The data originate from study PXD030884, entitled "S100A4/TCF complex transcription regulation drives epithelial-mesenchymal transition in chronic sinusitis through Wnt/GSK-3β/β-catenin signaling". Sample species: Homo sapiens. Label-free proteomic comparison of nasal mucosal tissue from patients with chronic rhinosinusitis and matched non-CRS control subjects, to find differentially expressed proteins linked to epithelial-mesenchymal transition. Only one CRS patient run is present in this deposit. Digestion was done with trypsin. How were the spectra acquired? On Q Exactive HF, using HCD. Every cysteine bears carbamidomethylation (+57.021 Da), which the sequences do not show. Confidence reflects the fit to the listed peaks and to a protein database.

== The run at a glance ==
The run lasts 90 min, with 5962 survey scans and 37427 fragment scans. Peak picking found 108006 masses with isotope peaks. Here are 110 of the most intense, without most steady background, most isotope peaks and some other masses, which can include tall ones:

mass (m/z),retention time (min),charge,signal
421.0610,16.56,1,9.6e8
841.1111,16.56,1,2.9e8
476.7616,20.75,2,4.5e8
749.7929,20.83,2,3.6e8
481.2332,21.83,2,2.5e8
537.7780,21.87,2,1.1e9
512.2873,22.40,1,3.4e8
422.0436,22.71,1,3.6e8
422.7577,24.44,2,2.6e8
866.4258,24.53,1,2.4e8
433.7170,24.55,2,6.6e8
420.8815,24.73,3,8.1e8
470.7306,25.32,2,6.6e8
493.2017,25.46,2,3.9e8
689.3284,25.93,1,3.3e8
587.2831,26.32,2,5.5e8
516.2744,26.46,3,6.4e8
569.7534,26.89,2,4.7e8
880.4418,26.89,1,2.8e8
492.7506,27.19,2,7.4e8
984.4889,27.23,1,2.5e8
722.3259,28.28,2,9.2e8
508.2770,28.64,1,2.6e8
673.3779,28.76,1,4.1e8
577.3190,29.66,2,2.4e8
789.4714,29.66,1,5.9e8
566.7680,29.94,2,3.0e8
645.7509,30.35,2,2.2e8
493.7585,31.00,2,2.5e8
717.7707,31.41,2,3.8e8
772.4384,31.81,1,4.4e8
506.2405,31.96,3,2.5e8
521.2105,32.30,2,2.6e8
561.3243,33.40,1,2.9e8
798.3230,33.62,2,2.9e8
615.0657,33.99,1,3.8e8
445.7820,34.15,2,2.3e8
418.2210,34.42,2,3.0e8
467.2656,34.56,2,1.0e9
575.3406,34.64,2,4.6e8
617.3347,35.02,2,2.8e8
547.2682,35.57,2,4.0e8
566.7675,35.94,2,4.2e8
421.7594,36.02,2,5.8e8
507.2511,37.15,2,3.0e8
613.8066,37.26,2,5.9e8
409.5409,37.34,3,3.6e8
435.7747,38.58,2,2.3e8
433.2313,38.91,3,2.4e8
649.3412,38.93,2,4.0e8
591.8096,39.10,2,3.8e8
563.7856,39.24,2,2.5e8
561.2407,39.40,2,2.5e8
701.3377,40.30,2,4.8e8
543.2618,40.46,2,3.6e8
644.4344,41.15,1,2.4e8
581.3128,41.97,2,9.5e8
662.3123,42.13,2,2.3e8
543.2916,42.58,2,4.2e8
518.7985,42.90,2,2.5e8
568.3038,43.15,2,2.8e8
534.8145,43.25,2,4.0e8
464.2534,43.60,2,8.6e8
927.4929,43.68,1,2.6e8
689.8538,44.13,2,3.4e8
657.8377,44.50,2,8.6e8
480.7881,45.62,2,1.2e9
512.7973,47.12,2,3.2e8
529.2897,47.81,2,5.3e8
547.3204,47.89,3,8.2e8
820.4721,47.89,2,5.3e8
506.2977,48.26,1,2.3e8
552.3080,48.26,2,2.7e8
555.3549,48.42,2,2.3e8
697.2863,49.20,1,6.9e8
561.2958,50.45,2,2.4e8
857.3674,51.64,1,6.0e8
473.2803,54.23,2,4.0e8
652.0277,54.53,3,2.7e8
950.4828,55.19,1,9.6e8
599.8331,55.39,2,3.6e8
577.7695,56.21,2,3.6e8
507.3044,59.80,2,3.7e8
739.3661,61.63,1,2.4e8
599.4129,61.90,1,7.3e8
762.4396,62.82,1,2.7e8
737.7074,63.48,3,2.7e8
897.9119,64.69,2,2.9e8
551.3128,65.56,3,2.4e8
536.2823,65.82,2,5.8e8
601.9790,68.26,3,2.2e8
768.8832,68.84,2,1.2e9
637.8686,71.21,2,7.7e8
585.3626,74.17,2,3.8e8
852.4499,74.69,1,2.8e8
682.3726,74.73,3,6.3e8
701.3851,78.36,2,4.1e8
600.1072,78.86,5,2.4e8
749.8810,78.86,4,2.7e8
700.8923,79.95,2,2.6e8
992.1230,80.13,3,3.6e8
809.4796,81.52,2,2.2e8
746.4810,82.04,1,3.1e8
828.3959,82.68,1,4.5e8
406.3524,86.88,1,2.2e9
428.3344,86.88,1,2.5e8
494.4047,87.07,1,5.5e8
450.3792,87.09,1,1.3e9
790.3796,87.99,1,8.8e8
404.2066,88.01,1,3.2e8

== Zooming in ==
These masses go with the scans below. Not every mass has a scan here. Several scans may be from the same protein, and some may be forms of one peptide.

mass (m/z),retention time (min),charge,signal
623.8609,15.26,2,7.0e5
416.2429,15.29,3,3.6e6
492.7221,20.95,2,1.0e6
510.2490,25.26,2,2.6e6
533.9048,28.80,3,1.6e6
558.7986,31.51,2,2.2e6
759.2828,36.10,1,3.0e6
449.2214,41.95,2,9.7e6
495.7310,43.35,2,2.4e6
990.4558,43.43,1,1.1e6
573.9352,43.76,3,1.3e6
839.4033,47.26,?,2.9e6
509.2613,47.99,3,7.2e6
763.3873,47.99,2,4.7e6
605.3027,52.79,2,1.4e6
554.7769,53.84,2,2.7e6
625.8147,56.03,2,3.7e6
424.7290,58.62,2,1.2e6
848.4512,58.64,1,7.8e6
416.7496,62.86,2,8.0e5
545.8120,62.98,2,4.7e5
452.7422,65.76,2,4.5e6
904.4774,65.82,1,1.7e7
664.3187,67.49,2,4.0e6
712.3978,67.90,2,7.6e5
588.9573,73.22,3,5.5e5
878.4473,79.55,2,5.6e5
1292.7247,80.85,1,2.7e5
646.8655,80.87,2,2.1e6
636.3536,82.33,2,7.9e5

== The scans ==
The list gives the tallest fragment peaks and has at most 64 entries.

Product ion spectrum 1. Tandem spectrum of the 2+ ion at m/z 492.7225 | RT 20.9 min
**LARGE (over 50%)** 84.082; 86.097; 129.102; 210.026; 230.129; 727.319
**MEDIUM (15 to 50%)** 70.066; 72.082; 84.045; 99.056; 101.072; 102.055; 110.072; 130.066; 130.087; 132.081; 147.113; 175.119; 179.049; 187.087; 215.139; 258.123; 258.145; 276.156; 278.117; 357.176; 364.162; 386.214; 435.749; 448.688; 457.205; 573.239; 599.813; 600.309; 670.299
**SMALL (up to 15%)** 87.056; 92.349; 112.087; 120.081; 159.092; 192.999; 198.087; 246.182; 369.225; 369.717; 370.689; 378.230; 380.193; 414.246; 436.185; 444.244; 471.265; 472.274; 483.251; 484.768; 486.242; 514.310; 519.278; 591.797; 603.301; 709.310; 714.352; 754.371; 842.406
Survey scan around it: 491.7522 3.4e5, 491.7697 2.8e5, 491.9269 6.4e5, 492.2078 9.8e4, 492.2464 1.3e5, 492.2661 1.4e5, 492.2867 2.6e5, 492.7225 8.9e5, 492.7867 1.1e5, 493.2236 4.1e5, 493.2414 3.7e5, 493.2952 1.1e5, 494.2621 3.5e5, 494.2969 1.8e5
Candidate: AWGPHCEK
Match confidence: 0.99
Ion assignments: 70.066 = P immonium; 84.045 = E-H2O immonium; 84.082 = K-NH3 immonium; 102.055 = E immonium; 110.072 = H immonium; 129.102 = y1-H2O; 130.087 = y1-NH3; 147.113 = y1; 159.092 = W immonium; 230.129 = a2; 258.123 = b2; 258.145 = y2-H2O; 276.156 = y2; 278.117 = y4-H2O(2+); 364.162 = y6(2+); 436.185 = y3; 448.688 = y7-NH3(2+); 457.205 = y7(2+); 573.239 = y4; 670.299 = y5; 709.310 = y6-H2O; 727.319 = y6
Probably co-isolated: RGSIGENQIKDEK/3 at m/z 491.93, with 414.246 = b4; 471.265 = b5; 519.278 = y4; 600.309 = b6; 714.352 = b7; 842.406 = b8

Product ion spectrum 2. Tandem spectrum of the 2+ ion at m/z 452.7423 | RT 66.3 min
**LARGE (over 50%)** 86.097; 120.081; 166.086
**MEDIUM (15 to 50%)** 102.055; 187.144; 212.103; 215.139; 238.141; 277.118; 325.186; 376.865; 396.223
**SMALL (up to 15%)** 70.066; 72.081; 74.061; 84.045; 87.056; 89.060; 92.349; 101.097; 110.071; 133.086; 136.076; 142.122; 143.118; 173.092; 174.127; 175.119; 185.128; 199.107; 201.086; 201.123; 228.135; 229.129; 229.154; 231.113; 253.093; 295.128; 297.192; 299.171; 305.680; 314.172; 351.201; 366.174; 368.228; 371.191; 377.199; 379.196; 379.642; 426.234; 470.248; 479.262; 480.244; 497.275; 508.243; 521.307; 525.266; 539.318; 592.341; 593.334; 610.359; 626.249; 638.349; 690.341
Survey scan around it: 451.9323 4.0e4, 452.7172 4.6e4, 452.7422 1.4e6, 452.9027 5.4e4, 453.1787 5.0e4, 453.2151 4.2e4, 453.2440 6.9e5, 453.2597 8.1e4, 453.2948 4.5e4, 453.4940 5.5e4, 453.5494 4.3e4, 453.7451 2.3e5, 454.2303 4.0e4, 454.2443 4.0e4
Candidate: ITPNLAEF
Match confidence: 0.95
Ion assignments: 70.066 = P immonium; 74.061 = T immonium; 84.045 = E-H2O immonium; 86.097 = L/I immonium; 87.056 = N immonium; 102.055 = E immonium; 120.081 = F immonium; 166.086 = y1; 173.092 = int. AE-CO; 185.128 = int. LA; 187.144 = a2; 199.107 = int. TP; 201.086 = int. AE; 212.103 = int. PN; 215.139 = b2; 228.135 = int. NL; 277.118 = y2-H2O; 295.128 = y2; 299.171 = int. NLA; 314.172 = int. LAE; 325.186 = int. PNL; 396.223 = int. PNLA; 426.234 = b4; 521.307 = b5-H2O; 525.266 = int. PNLAE; 539.318 = b5; 592.341 = b6-H2O; 593.334 = b6-NH3; 610.359 = b6; 690.341 = y6

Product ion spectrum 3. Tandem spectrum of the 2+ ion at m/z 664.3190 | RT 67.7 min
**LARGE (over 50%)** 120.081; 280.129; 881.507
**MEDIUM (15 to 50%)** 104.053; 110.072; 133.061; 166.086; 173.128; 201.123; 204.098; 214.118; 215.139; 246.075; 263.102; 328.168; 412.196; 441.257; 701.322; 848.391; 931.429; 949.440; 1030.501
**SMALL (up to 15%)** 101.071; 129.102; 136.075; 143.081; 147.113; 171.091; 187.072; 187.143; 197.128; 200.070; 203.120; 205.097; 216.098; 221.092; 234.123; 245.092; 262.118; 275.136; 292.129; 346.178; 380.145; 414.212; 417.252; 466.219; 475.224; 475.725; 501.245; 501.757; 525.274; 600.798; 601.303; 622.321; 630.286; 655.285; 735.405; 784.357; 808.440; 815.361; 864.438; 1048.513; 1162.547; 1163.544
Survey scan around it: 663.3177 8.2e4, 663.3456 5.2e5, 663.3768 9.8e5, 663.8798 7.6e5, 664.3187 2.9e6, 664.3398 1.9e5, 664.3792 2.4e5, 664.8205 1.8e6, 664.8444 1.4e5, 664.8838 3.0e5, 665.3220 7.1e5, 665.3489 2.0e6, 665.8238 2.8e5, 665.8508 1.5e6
Candidate: LYHSEAFTVNF
Match confidence: 0.99
Ion assignments: 110.072 = H immonium; 120.081 = F immonium; 136.075 = Y immonium; 166.086 = y1; 173.128 = int. TV-CO; 201.123 = int. TV; 214.118 = int. VN; 262.118 = y2-H2O; 263.102 = y2-NH3; 280.129 = y2; 414.212 = b3; 466.219 = b8-H2O(2+); 475.224 = b8(2+); 501.245 = b4; 630.286 = b5; 701.322 = b6; 848.391 = b7; 931.429 = b8-H2O; 949.440 = b8; 1030.501 = b9-H2O; 1048.513 = b9; 1162.547 = b10

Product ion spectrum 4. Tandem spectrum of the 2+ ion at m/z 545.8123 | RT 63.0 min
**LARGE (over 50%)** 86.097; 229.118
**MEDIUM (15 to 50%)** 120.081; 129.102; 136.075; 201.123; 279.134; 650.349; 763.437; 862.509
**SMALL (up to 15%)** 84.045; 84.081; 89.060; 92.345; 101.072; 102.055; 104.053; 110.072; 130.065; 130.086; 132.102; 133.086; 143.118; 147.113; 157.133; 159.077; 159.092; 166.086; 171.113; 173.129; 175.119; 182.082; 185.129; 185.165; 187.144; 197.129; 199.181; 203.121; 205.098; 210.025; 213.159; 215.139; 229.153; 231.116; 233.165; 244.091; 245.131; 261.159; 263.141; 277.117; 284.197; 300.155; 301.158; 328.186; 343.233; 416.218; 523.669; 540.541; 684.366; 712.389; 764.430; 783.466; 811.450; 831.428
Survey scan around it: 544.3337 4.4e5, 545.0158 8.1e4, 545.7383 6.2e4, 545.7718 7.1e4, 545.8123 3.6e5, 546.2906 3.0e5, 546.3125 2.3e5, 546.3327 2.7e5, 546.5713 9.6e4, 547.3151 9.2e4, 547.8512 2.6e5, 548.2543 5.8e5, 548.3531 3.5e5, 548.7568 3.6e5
Candidate: VEVLGGEFLK
Match confidence: 0.99
Ion assignments: 84.045 = E-H2O immonium; 84.081 = K-NH3 immonium; 86.097 = L/I immonium; 102.055 = E immonium; 120.081 = F immonium; 129.102 = y1-H2O; 130.086 = y1-NH3; 143.118 = int. LG-CO; 147.113 = y1; 171.113 = int. LG; 185.165 = int. VL-CO; 201.123 = a2; 213.159 = int. VL; 229.118 = b2; 233.165 = int. FL-CO; 244.091 = int. GGE; 261.159 = int. FL; 277.117 = int. EF; 328.186 = b3; 650.349 = y6; 684.366 = b7; 763.437 = y7; 831.428 = b8; 862.509 = y8

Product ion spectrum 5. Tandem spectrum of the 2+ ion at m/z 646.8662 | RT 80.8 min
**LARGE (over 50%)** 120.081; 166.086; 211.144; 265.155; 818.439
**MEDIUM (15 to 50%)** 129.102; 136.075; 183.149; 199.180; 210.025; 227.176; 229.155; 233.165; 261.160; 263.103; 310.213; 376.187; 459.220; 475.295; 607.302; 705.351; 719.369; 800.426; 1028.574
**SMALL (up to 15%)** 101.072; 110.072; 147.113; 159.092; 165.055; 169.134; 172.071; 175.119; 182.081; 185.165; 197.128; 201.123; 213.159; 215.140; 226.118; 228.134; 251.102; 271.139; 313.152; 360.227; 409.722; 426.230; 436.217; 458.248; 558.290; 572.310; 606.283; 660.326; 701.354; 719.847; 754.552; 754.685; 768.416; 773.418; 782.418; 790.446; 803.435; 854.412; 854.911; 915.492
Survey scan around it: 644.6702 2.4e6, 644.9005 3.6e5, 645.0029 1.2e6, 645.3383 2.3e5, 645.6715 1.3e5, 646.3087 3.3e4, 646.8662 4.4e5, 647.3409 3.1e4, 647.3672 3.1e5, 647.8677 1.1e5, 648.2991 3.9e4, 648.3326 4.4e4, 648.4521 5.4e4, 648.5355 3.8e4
Candidate: IFVGSSQVPIVF
Match confidence: 0.99
Ion assignments: 101.072 = Q immonium; 120.081 = F immonium; 166.086 = y1; 169.134 = int. VP-CO; 183.149 = int. PI-CO; 185.165 = int. IV-CO; 197.128 = int. VP; 211.144 = int. PI; 213.159 = int. IV; 228.134 = int. QV; 233.165 = a2; 261.160 = b2; 265.155 = y2; 310.213 = int. VPI; 360.227 = b3; 475.295 = y4; 719.369 = b7; 790.446 = a8; 800.426 = b8-H2O; 818.439 = b8; 915.492 = b9; 1028.574 = b10

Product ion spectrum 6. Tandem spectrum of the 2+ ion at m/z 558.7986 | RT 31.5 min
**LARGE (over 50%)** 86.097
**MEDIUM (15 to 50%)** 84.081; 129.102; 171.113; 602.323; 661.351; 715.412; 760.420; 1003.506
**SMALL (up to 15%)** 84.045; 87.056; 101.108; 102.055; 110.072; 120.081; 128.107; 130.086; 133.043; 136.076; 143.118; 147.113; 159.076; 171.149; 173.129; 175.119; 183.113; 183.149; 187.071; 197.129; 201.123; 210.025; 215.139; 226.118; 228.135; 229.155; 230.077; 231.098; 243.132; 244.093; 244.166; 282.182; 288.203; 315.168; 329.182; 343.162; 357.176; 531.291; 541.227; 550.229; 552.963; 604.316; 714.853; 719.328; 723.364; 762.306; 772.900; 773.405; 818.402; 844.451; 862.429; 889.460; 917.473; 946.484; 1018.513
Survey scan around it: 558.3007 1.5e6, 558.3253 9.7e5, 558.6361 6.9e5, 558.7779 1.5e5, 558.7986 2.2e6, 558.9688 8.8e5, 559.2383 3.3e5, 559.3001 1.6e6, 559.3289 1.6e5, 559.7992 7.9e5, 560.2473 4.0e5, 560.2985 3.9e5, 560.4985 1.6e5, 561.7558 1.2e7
Candidate: IGGEVGNTLEK
Match confidence: 0.99
Ion assignments: 84.045 = E-H2O immonium; 84.081 = K-NH3 immonium; 86.097 = L/I immonium; 87.056 = N immonium; 101.108 = K immonium; 102.055 = E immonium; 129.102 = y1-H2O; 130.086 = y1-NH3; 143.118 = a2; 147.113 = y1; 171.113 = b2; 228.135 = b3; 244.093 = int. GGE; 329.182 = a4; 343.162 = int. GGEV; 357.176 = b4; 661.351 = y6; 760.420 = y7; 889.460 = y8; 946.484 = y9; 1003.506 = y10

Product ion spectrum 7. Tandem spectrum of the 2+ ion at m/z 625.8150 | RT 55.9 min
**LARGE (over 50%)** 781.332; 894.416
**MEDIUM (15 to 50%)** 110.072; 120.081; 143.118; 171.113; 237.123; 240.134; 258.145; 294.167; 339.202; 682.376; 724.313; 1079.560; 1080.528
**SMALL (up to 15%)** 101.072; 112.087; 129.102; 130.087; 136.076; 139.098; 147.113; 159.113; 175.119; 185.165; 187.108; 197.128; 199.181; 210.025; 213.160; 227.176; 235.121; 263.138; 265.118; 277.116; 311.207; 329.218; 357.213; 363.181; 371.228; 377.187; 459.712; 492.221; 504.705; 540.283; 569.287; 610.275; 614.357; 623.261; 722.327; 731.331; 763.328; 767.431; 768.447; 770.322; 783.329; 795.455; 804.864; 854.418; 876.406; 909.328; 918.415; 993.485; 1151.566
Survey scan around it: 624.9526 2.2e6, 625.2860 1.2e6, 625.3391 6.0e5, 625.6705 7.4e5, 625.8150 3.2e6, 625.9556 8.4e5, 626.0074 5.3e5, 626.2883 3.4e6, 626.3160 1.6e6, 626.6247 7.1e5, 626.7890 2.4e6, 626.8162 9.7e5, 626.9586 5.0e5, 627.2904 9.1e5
Candidate: VASVLGTMEMGR
Match confidence: 0.99
Ion assignments: 112.087 = R-NH3 immonium; 143.118 = a2; 159.113 = int. SV-CO; 171.113 = b2; 175.119 = y1; 185.165 = int. VL-CO; 187.108 = int. SV; 213.160 = int. VL; 240.134 = b3-H2O; 258.145 = b3; 329.218 = a4; 339.202 = b4-H2O; 357.213 = b4; 363.181 = y3; 371.228 = int. ASVL; 492.221 = y4; 623.261 = y5; 724.313 = y6; 763.328 = y7-H2O; 781.332 = y7; 876.406 = y8-H2O; 894.416 = y8; 993.485 = y9; 1080.528 = y10

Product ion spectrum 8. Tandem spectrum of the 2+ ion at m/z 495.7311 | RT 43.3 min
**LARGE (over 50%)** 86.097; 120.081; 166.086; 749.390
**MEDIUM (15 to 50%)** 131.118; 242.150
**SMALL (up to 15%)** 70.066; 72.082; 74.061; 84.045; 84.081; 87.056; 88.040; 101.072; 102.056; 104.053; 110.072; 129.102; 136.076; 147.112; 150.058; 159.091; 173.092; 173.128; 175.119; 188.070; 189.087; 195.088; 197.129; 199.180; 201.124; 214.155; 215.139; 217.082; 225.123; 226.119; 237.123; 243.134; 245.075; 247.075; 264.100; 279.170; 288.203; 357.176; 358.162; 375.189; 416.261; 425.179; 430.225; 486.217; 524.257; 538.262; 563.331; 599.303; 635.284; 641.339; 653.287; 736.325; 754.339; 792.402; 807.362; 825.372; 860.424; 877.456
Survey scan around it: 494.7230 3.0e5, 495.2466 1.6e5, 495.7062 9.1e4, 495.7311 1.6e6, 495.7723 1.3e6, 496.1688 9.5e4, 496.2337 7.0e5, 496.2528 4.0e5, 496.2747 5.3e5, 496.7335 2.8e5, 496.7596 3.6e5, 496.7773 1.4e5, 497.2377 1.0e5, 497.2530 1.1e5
Candidate: GHTELDTAF
Match confidence: 0.98
Ion assignments: 74.061 = T immonium; 84.045 = E-H2O immonium; 86.097 = L/I immonium; 88.040 = D immonium; 102.056 = E immonium; 110.072 = H immonium; 120.081 = F immonium; 166.086 = y1; 173.092 = int. TA; 189.087 = int. DT-CO; 195.088 = b2; 215.139 = int. EL-CO; 217.082 = int. DT; 225.123 = int. EL-H2O; 237.123 = y2; 243.134 = int. EL; 358.162 = int. ELD; 425.179 = b4; 538.262 = b5; 635.284 = b6-H2O; 653.287 = b6; 736.325 = b7-H2O; 754.339 = b7; 807.362 = b8-H2O; 825.372 = b8

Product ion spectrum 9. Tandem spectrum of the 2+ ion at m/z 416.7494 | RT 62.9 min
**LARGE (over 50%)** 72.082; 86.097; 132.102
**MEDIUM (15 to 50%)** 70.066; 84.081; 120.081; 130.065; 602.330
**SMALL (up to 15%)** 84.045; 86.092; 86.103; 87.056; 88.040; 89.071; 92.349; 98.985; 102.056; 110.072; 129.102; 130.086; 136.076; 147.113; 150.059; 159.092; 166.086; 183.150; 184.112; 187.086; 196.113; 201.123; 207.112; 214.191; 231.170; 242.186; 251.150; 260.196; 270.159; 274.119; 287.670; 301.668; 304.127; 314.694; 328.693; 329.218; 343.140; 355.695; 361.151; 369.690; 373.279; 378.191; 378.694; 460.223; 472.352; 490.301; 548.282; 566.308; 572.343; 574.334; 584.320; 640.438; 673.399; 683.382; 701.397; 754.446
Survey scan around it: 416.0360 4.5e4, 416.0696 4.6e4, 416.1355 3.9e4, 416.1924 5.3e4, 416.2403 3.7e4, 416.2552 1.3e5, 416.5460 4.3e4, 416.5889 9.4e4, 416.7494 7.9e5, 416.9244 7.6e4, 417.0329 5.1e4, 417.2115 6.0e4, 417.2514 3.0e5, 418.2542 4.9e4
Candidate: KLSSWVL
Match confidence: 0.80
Runners-up: anything else (0.20)
Ion assignments: 72.082 = V immonium; 84.081 = K-NH3 immonium; 86.097 = L/I immonium; 132.102 = y1; 159.092 = W immonium; 201.123 = int. LS; 214.191 = a2; 231.170 = y2; 242.186 = b2; 274.119 = int. SW; 301.668 = b5(2+); 329.218 = b3; 343.140 = int. SSW-H2O; 361.151 = int. SSW; 574.334 = a5; 584.320 = b5-H2O; 602.330 = b5; 673.399 = a6; 683.382 = b6-H2O; 701.397 = b6

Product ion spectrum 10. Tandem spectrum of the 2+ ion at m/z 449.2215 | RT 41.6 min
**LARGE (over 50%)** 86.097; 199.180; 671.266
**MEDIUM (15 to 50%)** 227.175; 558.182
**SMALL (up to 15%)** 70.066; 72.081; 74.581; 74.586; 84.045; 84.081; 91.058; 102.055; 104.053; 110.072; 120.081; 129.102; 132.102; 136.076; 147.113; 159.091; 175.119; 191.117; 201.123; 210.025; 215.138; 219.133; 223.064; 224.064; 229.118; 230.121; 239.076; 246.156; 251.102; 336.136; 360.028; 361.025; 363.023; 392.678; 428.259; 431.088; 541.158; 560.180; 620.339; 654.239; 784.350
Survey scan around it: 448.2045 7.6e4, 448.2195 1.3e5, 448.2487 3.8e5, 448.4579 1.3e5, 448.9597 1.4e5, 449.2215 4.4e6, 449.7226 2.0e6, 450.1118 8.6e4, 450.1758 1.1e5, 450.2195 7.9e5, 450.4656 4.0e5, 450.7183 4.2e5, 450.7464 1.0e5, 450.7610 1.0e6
Candidate: IIIDNM(ox)Y
Match confidence: 0.60
Runners-up: anything else (0.40)
Ion assignments: 86.097 = L/I immonium; 104.053 = M immonium; 136.076 = Y immonium; 199.180 = a2; 201.123 = int. ID-CO; 227.175 = b2; 229.118 = int. ID; 541.158 = y4-NH3; 558.182 = y4; 654.239 = y5-NH3; 671.266 = y5; 784.350 = y6

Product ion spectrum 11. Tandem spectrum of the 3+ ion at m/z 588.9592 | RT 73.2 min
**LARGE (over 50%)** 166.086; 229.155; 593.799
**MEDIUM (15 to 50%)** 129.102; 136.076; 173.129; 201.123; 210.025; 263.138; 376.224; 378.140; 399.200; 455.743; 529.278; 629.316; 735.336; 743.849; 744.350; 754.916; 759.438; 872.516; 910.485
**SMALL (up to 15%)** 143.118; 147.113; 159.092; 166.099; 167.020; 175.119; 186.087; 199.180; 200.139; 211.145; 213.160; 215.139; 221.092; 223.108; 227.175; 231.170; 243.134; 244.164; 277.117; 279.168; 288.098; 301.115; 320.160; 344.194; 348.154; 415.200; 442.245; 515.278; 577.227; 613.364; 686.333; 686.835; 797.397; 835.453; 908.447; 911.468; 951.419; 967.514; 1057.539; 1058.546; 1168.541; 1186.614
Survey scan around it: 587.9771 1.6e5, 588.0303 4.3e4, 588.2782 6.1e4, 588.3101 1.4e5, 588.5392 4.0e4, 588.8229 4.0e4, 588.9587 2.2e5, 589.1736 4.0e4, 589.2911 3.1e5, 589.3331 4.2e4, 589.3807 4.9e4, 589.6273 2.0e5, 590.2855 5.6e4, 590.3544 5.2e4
Candidate: YGVKPHDIFEANDLF
Match confidence: 0.99
Ion assignments: 136.076 = Y immonium; 166.086 = y1; 221.092 = b2; 279.168 = y2; 301.115 = int. AND; 320.160 = b3; 348.154 = int. FEA; 399.200 = b7(2+); 455.743 = b8(2+); 529.278 = b9(2+); 593.799 = b10(2+); 629.316 = b11(2+); 686.333 = b12(2+); 686.835 = b12(2+) M+1; 735.336 = b13-NH3(2+); 743.849 = b13(2+); 744.350 = b13(2+) M+1; 797.397 = b7; 910.485 = b8; 1057.539 = b9; 1058.546 = b9 M+1

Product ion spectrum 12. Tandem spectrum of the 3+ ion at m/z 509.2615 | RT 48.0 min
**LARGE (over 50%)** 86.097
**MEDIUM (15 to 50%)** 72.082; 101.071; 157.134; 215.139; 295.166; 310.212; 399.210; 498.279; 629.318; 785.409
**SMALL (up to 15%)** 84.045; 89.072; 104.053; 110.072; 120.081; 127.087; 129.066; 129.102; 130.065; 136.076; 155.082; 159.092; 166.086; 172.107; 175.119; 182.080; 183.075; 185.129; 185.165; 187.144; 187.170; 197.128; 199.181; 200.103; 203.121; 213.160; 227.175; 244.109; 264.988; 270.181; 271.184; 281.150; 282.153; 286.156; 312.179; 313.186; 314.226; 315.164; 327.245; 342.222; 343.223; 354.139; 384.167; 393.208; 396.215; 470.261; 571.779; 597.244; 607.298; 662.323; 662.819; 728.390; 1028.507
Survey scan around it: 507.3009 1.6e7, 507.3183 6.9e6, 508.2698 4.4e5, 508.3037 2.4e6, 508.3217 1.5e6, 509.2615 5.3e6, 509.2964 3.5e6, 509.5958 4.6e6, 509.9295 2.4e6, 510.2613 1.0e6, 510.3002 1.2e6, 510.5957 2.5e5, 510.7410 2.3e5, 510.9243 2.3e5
Candidate: LAQANGWGVMVSHR
Match confidence: 0.99
Ion assignments: 72.082 = V immonium; 84.045 = Q-NH3 immonium; 86.097 = L/I immonium; 101.071 = Q immonium; 104.053 = M immonium; 110.072 = H immonium; 157.134 = a2; 159.092 = W immonium; 172.107 = int. AQ-CO; 175.119 = y1; 185.129 = b2; 200.103 = int. AQ; 244.109 = int. GW; 312.179 = y2; 313.186 = b3; 315.164 = y5(2+); 393.208 = y7(2+); 399.210 = y3; 498.279 = y4; 571.779 = y10(2+); 607.298 = y11(2+); 629.318 = y5; 662.323 = y12-H2O(2+); 662.819 = y12-NH3(2+); 728.390 = y6; 785.409 = y7; 1028.507 = b10

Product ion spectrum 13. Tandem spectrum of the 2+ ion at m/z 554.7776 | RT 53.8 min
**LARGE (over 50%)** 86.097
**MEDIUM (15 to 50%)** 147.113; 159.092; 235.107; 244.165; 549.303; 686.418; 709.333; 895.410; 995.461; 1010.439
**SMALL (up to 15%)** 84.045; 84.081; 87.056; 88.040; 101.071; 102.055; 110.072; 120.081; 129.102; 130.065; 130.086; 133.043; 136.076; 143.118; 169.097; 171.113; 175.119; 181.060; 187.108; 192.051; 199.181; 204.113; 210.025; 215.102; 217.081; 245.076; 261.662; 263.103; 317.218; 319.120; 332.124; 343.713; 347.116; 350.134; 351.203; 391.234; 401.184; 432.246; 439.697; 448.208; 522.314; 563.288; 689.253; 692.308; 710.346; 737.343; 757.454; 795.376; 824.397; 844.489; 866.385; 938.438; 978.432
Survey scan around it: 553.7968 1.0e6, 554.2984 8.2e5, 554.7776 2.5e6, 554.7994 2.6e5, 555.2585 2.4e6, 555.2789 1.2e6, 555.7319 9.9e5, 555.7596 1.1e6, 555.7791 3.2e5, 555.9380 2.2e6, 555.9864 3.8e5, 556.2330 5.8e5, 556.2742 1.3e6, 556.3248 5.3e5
Candidate: IGNNFMDGLK
Match confidence: 0.99
Ion assignments: 84.081 = K-NH3 immonium; 86.097 = L/I immonium; 87.056 = N immonium; 88.040 = D immonium; 120.081 = F immonium; 129.102 = y1-H2O; 130.086 = y1-NH3; 143.118 = a2; 147.113 = y1; 171.113 = b2; 317.218 = y3; 432.246 = y4; 563.288 = y5; 824.397 = y7; 938.438 = y8; 978.432 = y9-NH3; 995.461 = y9

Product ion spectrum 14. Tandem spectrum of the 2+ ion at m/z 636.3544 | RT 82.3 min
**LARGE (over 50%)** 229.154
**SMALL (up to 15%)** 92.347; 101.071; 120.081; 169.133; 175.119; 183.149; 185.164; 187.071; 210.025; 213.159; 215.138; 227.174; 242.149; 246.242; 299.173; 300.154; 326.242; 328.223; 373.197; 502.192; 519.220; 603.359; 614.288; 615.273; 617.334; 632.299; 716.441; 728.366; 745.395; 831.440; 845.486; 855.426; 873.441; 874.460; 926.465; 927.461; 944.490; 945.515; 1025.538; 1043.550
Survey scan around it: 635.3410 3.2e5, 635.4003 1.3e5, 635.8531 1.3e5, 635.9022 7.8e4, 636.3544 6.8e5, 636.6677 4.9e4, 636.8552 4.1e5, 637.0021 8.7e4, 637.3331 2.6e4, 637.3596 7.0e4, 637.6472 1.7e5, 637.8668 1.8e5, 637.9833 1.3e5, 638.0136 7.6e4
Candidate: QGFGELLQAVPL
Match confidence: 0.99
Ion assignments: 101.071 = a1; 120.081 = F immonium; 187.071 = int. GE; 227.174 = int. LL; 229.154 = y2; 242.149 = int. LQ; 299.173 = int. QAV; 300.154 = int. GEL; 328.223 = y3; 502.192 = b5-NH3; 519.220 = b5; 614.288 = b6-H2O; 615.273 = b6-NH3; 632.299 = b6; 728.366 = b7-NH3; 745.395 = b7; 855.426 = b8-H2O; 873.441 = b8; 926.465 = b9-H2O; 927.461 = b9-NH3; 944.490 = b9; 1025.538 = b10-H2O; 1043.550 = b10

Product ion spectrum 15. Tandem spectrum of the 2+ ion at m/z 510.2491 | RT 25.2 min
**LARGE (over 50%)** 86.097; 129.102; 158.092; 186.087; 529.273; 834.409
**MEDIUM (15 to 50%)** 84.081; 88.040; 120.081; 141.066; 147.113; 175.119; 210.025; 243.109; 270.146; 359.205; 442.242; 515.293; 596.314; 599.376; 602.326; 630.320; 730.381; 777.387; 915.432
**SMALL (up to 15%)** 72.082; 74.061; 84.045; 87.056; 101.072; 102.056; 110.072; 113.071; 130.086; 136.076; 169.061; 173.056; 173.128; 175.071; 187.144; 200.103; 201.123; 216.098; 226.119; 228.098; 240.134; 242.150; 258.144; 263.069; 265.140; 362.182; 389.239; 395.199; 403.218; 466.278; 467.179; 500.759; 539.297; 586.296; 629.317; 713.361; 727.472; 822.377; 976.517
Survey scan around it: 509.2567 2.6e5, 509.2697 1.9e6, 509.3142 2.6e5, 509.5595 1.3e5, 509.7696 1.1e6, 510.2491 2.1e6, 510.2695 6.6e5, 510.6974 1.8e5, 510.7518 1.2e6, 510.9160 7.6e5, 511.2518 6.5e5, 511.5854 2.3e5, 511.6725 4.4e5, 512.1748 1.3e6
Candidate: NAGFTPQER
Match confidence: 0.99
Ion assignments: 74.061 = T immonium; 84.045 = E-H2O immonium; 87.056 = a1; 101.072 = Q immonium; 102.056 = E immonium; 120.081 = F immonium; 158.092 = a2; 169.061 = b2-NH3; 175.119 = y1; 186.087 = b2; 243.109 = b3; 265.140 = y4(2+); 529.273 = y4; 630.320 = y5; 777.387 = y6; 834.409 = y7

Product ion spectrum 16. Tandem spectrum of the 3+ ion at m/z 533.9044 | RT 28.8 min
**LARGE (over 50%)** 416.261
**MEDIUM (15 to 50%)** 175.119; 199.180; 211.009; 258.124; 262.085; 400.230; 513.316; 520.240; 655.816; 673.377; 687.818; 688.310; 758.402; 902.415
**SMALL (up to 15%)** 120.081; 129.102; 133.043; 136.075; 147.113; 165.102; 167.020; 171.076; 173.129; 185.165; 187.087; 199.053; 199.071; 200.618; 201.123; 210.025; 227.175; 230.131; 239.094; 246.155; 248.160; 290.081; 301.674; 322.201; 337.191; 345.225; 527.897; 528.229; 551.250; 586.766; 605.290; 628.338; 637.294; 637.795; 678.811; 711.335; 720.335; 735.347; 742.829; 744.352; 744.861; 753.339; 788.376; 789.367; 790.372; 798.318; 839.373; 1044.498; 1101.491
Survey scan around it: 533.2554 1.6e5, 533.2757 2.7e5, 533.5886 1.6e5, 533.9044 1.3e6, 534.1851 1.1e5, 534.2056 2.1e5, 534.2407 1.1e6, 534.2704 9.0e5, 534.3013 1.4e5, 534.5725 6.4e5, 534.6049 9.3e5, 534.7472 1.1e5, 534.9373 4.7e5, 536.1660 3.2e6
Candidate: CETGLHNCDIPQR
Match confidence: 0.99
Ion assignments: 133.043 = a1; 175.119 = y1; 200.618 = y3(2+); 262.085 = a2; 290.081 = b2; 400.230 = y3; 513.316 = y4; 520.240 = y8(2+); 527.897 = p-H2O(3+); 528.229 = p-NH3(3+); 605.290 = y10(2+); 628.338 = y5; 655.816 = y11(2+); 711.335 = y12-H2O(2+); 720.335 = y12(2+); 788.376 = y6; 902.415 = y7

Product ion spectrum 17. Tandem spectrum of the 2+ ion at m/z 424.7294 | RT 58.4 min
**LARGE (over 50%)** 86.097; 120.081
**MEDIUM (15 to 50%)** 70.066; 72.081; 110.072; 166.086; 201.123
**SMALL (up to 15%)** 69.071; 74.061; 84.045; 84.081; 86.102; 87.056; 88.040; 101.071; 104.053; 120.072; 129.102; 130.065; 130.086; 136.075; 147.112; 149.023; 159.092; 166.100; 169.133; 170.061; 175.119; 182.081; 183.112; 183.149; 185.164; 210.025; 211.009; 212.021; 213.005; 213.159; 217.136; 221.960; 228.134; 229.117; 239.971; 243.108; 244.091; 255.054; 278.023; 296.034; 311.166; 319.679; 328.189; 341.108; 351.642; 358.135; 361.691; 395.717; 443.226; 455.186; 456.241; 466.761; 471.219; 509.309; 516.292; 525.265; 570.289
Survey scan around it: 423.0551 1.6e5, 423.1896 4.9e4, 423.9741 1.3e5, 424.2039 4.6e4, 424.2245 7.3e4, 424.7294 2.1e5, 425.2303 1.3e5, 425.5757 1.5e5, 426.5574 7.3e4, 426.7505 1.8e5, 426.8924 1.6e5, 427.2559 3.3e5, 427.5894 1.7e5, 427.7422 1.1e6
Candidate: LVDQNIF
Match confidence: 0.90
Ion assignments: 72.081 = V immonium; 84.045 = Q-NH3 immonium; 86.097 = L/I immonium; 87.056 = N immonium; 88.040 = D immonium; 101.071 = Q immonium; 120.081 = F immonium; 166.086 = y1; 185.164 = a2; 213.159 = b2; 228.134 = int. NI; 243.108 = int. QN; 244.091 = int. DQ; 328.189 = b3; 358.135 = int. DQN; 456.241 = b4; 471.219 = int. DQNI; 570.289 = b5

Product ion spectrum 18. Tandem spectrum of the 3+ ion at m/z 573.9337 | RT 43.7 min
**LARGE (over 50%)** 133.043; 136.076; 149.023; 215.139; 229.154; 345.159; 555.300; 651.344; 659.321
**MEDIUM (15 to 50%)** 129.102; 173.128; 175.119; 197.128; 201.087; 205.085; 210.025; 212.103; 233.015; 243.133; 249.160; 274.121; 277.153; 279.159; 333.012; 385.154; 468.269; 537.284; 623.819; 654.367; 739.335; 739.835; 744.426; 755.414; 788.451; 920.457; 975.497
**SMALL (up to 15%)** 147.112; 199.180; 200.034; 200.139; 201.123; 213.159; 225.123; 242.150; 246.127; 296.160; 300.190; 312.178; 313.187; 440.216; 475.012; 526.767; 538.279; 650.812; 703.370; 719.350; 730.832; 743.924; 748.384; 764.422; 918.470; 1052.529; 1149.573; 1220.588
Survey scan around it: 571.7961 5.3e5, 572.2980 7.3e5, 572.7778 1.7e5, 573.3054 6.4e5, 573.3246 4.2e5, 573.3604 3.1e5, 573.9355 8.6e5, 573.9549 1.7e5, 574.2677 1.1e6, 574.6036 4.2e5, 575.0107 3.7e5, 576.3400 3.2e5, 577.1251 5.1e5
Candidate: EICPGGMGYTVSGVHR
Match confidence: 0.99
Ion assignments: 133.043 = C(cam) immonium; 136.076 = Y immonium; 175.119 = y1; 212.103 = int. PGG; 215.139 = a2; 225.123 = b2-H2O; 243.133 = b2; 312.178 = y2; 385.154 = b3-H2O; 468.269 = y4; 537.284 = y5-H2O; 538.279 = y5-NH3; 555.300 = y5; 650.812 = y13-NH3(2+); 654.367 = y6; 659.321 = y13(2+); 730.832 = y14-NH3(2+); 739.335 = y14(2+); 739.835 = y14(2+) M+1; 755.414 = y7; 918.470 = y8; 975.497 = y9; 1220.588 = y12

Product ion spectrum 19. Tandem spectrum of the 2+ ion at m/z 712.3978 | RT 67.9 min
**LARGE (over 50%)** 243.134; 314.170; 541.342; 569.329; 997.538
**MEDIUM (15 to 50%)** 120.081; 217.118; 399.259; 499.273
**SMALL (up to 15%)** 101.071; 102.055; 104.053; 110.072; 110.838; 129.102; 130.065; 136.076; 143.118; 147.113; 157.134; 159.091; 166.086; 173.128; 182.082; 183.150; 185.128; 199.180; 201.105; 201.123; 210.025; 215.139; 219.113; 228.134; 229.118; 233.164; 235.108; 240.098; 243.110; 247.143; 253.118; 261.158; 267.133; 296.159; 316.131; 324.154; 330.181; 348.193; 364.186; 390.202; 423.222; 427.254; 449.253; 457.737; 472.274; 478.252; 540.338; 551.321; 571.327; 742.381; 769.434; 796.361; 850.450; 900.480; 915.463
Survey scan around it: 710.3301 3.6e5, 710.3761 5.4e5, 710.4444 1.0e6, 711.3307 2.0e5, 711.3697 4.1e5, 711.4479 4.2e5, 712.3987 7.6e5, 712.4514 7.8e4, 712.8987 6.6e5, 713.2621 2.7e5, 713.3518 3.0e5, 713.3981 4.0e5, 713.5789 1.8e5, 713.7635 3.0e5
Candidate: LEAIPMSIPPEVK
Match confidence: 0.99
Ion assignments: 102.055 = E immonium; 104.053 = M immonium; 129.102 = y1-H2O; 147.113 = y1; 157.134 = int. AI-CO; 173.128 = int. SI-CO; 185.128 = int. AI; 201.123 = int. SI; 215.139 = a2; 229.118 = int. EV; 243.134 = b2; 296.159 = b3-H2O; 314.170 = b3; 316.131 = int. PMS; 324.154 = int. PPE; 399.259 = a4; 423.222 = int. PPEV; 427.254 = b4; 472.274 = y4; 499.273 = y9(2+); 551.321 = y5-H2O; 569.329 = y5; 742.381 = b7; 900.480 = y8; 997.538 = y9

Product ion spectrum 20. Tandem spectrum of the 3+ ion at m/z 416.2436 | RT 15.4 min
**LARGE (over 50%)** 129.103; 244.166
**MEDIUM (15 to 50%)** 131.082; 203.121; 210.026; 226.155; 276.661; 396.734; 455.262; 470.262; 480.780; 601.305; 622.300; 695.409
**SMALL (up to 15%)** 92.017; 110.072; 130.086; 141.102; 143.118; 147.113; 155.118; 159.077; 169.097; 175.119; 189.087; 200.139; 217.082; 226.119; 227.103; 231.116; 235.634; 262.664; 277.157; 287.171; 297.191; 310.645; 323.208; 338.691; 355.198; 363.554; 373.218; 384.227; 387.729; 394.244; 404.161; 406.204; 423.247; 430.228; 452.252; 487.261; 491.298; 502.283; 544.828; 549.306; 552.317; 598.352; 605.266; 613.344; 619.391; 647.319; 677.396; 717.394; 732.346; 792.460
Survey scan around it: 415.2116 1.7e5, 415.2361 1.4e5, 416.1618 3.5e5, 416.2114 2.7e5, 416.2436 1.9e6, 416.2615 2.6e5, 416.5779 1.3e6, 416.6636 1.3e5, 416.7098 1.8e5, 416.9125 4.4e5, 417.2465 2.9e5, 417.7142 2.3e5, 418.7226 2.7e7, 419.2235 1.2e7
Candidate: GGGLSLLPPPPGGK
Match confidence: 0.90
Ion assignments: 129.103 = y1-H2O; 130.086 = y1-NH3; 131.082 = y3(2+); 147.113 = y1; 276.661 = y6(2+); 373.218 = y8-NH3(2+); 455.262 = y5; 552.317 = y6; 598.352 = b7; 677.396 = b8-H2O; 695.409 = b8; 792.460 = b9

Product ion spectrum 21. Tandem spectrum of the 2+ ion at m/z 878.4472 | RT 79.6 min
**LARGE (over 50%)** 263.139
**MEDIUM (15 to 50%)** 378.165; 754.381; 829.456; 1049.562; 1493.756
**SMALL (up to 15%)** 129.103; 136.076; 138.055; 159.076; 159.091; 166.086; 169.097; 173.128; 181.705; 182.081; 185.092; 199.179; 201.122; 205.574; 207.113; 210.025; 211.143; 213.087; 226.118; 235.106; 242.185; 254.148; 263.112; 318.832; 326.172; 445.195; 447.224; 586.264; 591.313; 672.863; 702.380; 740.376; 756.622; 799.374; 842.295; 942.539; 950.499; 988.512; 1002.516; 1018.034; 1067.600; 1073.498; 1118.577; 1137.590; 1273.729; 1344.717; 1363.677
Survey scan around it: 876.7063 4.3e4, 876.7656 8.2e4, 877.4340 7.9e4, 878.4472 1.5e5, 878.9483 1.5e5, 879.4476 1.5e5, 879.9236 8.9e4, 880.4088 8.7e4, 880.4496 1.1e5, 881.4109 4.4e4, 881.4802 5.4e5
Candidate: SFIKDYPVVSIEDPF
Match confidence: 0.99
Ion assignments: 136.076 = Y immonium; 166.086 = y1; 173.128 = int. SI-CO; 185.092 = int. DP-CO; 201.122 = int. SI; 207.113 = a2; 213.087 = int. DP; 235.106 = b2; 242.185 = int. IK; 263.139 = y2; 378.165 = y3; 445.195 = int. SIED; 591.313 = b5; 754.381 = b6; 950.499 = b8; 1002.516 = y9; 1049.562 = b9; 1118.577 = b10-H2O; 1493.756 = b13

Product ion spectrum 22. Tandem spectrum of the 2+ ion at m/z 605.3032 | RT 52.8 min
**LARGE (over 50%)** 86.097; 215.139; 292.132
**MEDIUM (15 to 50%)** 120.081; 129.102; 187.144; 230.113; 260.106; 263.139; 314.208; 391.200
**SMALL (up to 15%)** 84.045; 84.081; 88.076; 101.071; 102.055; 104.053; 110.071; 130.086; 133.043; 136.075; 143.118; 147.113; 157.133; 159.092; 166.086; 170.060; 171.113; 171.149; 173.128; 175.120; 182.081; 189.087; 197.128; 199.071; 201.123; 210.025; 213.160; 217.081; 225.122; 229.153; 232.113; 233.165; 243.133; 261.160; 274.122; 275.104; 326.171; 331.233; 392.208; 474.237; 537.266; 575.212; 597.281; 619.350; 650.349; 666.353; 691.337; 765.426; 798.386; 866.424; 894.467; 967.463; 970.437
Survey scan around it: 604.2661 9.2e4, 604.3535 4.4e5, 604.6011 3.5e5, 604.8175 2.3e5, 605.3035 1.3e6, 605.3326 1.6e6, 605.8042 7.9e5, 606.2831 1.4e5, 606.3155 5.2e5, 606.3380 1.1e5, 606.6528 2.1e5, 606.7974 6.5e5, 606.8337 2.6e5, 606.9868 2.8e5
Candidate: ELTSELKENF
Match confidence: 0.80
Runners-up: anything else (0.20)
Ion assignments: 84.045 = E-H2O immonium; 84.081 = K-NH3 immonium; 86.097 = L/I immonium; 102.055 = a1; 120.081 = F immonium; 166.086 = y1; 215.139 = a2; 225.122 = b2-H2O; 243.133 = b2; 326.171 = b3-H2O; 537.266 = y4; 650.349 = y5; 866.424 = y7; 967.463 = y8

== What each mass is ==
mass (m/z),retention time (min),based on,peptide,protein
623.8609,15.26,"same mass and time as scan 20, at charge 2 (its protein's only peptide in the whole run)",GGGLSLLPPPPGGK,NECAP1 (rests on one peptide)
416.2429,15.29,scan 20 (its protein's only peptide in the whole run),GGGLSLLPPPPGGK,NECAP1 (rests on one peptide)
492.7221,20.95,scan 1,AWGPHCEK,LTBP1
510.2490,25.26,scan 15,NAGFTPQER,APEX1
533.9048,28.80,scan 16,CETGLHNCDIPQR,NID1
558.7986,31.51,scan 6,IGGEVGNTLEK,MACROH2A1
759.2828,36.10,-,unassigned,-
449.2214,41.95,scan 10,IIIDNM(ox)Y (uncertain),"PTBP2, if the peptide is right"
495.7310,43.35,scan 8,GHTELDTAF,AKR7A2 (or a close relative)
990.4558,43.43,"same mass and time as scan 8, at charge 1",GHTELDTAF,AKR7A2 (or a close relative)
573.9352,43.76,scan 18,EICPGGMGYTVSGVHR,LTBP1
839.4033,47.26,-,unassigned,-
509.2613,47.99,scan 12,LAQANGWGVMVSHR,ENO1
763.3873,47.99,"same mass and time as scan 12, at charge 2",LAQANGWGVMVSHR,ENO1
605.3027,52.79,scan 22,ELTSELKENF (uncertain),"LCN2, if the peptide is right"
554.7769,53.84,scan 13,IGNNFMDGLK,CNN1
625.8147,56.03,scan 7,VASVLGTMEMGR,AKR7A2
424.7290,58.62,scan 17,LVDQNIF,CTSD
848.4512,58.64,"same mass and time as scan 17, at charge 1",LVDQNIF,CTSD
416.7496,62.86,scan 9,KLSSWVL (uncertain),"SERPINA1, if the peptide is right"
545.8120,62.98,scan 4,VEVLGGEFLK,KPNB1
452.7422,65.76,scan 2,ITPNLAEF,SERPINA1
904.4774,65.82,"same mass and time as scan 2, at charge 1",ITPNLAEF,SERPINA1
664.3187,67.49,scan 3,LYHSEAFTVNF,SERPINA1
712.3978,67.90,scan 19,LEAIPMSIPPEVK,SERPINA1
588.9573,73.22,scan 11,YGVKPHDIFEANDLF,CNN1
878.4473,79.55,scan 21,SFIKDYPVVSIEDPF,ENO1
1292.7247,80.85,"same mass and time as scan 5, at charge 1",IFVGSSQVPIVF,NID1
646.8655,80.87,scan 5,IFVGSSQVPIVF,NID1
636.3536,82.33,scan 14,QGFGELLQAVPL,APEX1

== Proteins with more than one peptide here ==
- Scans 1 and 18: 2 peptides of Latent-transforming growth factor beta-binding protein 1 (LTBP1, Q14766). These scans cover residues 709-716 and 727-742 of its 1721 residues.
- Scans 2, 3 and 19: 3 peptides of Alpha-1-antitrypsin (SERPINA1, P01009). These scans cover residues 50-57, 161-171 and 377-389 of its 418 residues. Scan 9 may belong here too.
- Scans 5 and 16: 2 peptides of Nidogen-1 (NID1, P14543). These scans cover residues 442-453 and 762-774 of its 1247 residues.
- Scans 7 and 8: 2 peptides of Aflatoxin B1 aldehyde reductase member 2 (AKR7A2, O43488). These scans cover residues 38-49 and 67-75 of its 359 residues. 1 of the peptides could also come from a close relative.
- Scans 11 and 13: 2 peptides of Calponin-1 (CNN1, P51911). These scans cover residues 46-55 and 98-112 of its 297 residues.
- Scans 12 and 21: 2 peptides of Alpha-enolase (ENO1, P06733). These scans cover residues 282-296 and 359-372 of its 434 residues.
- Scans 14 and 15: 2 peptides of DNA repair nuclease/redox regulator APEX1 (APEX1, P27695). These scans cover residues 229-249 of its 318 residues.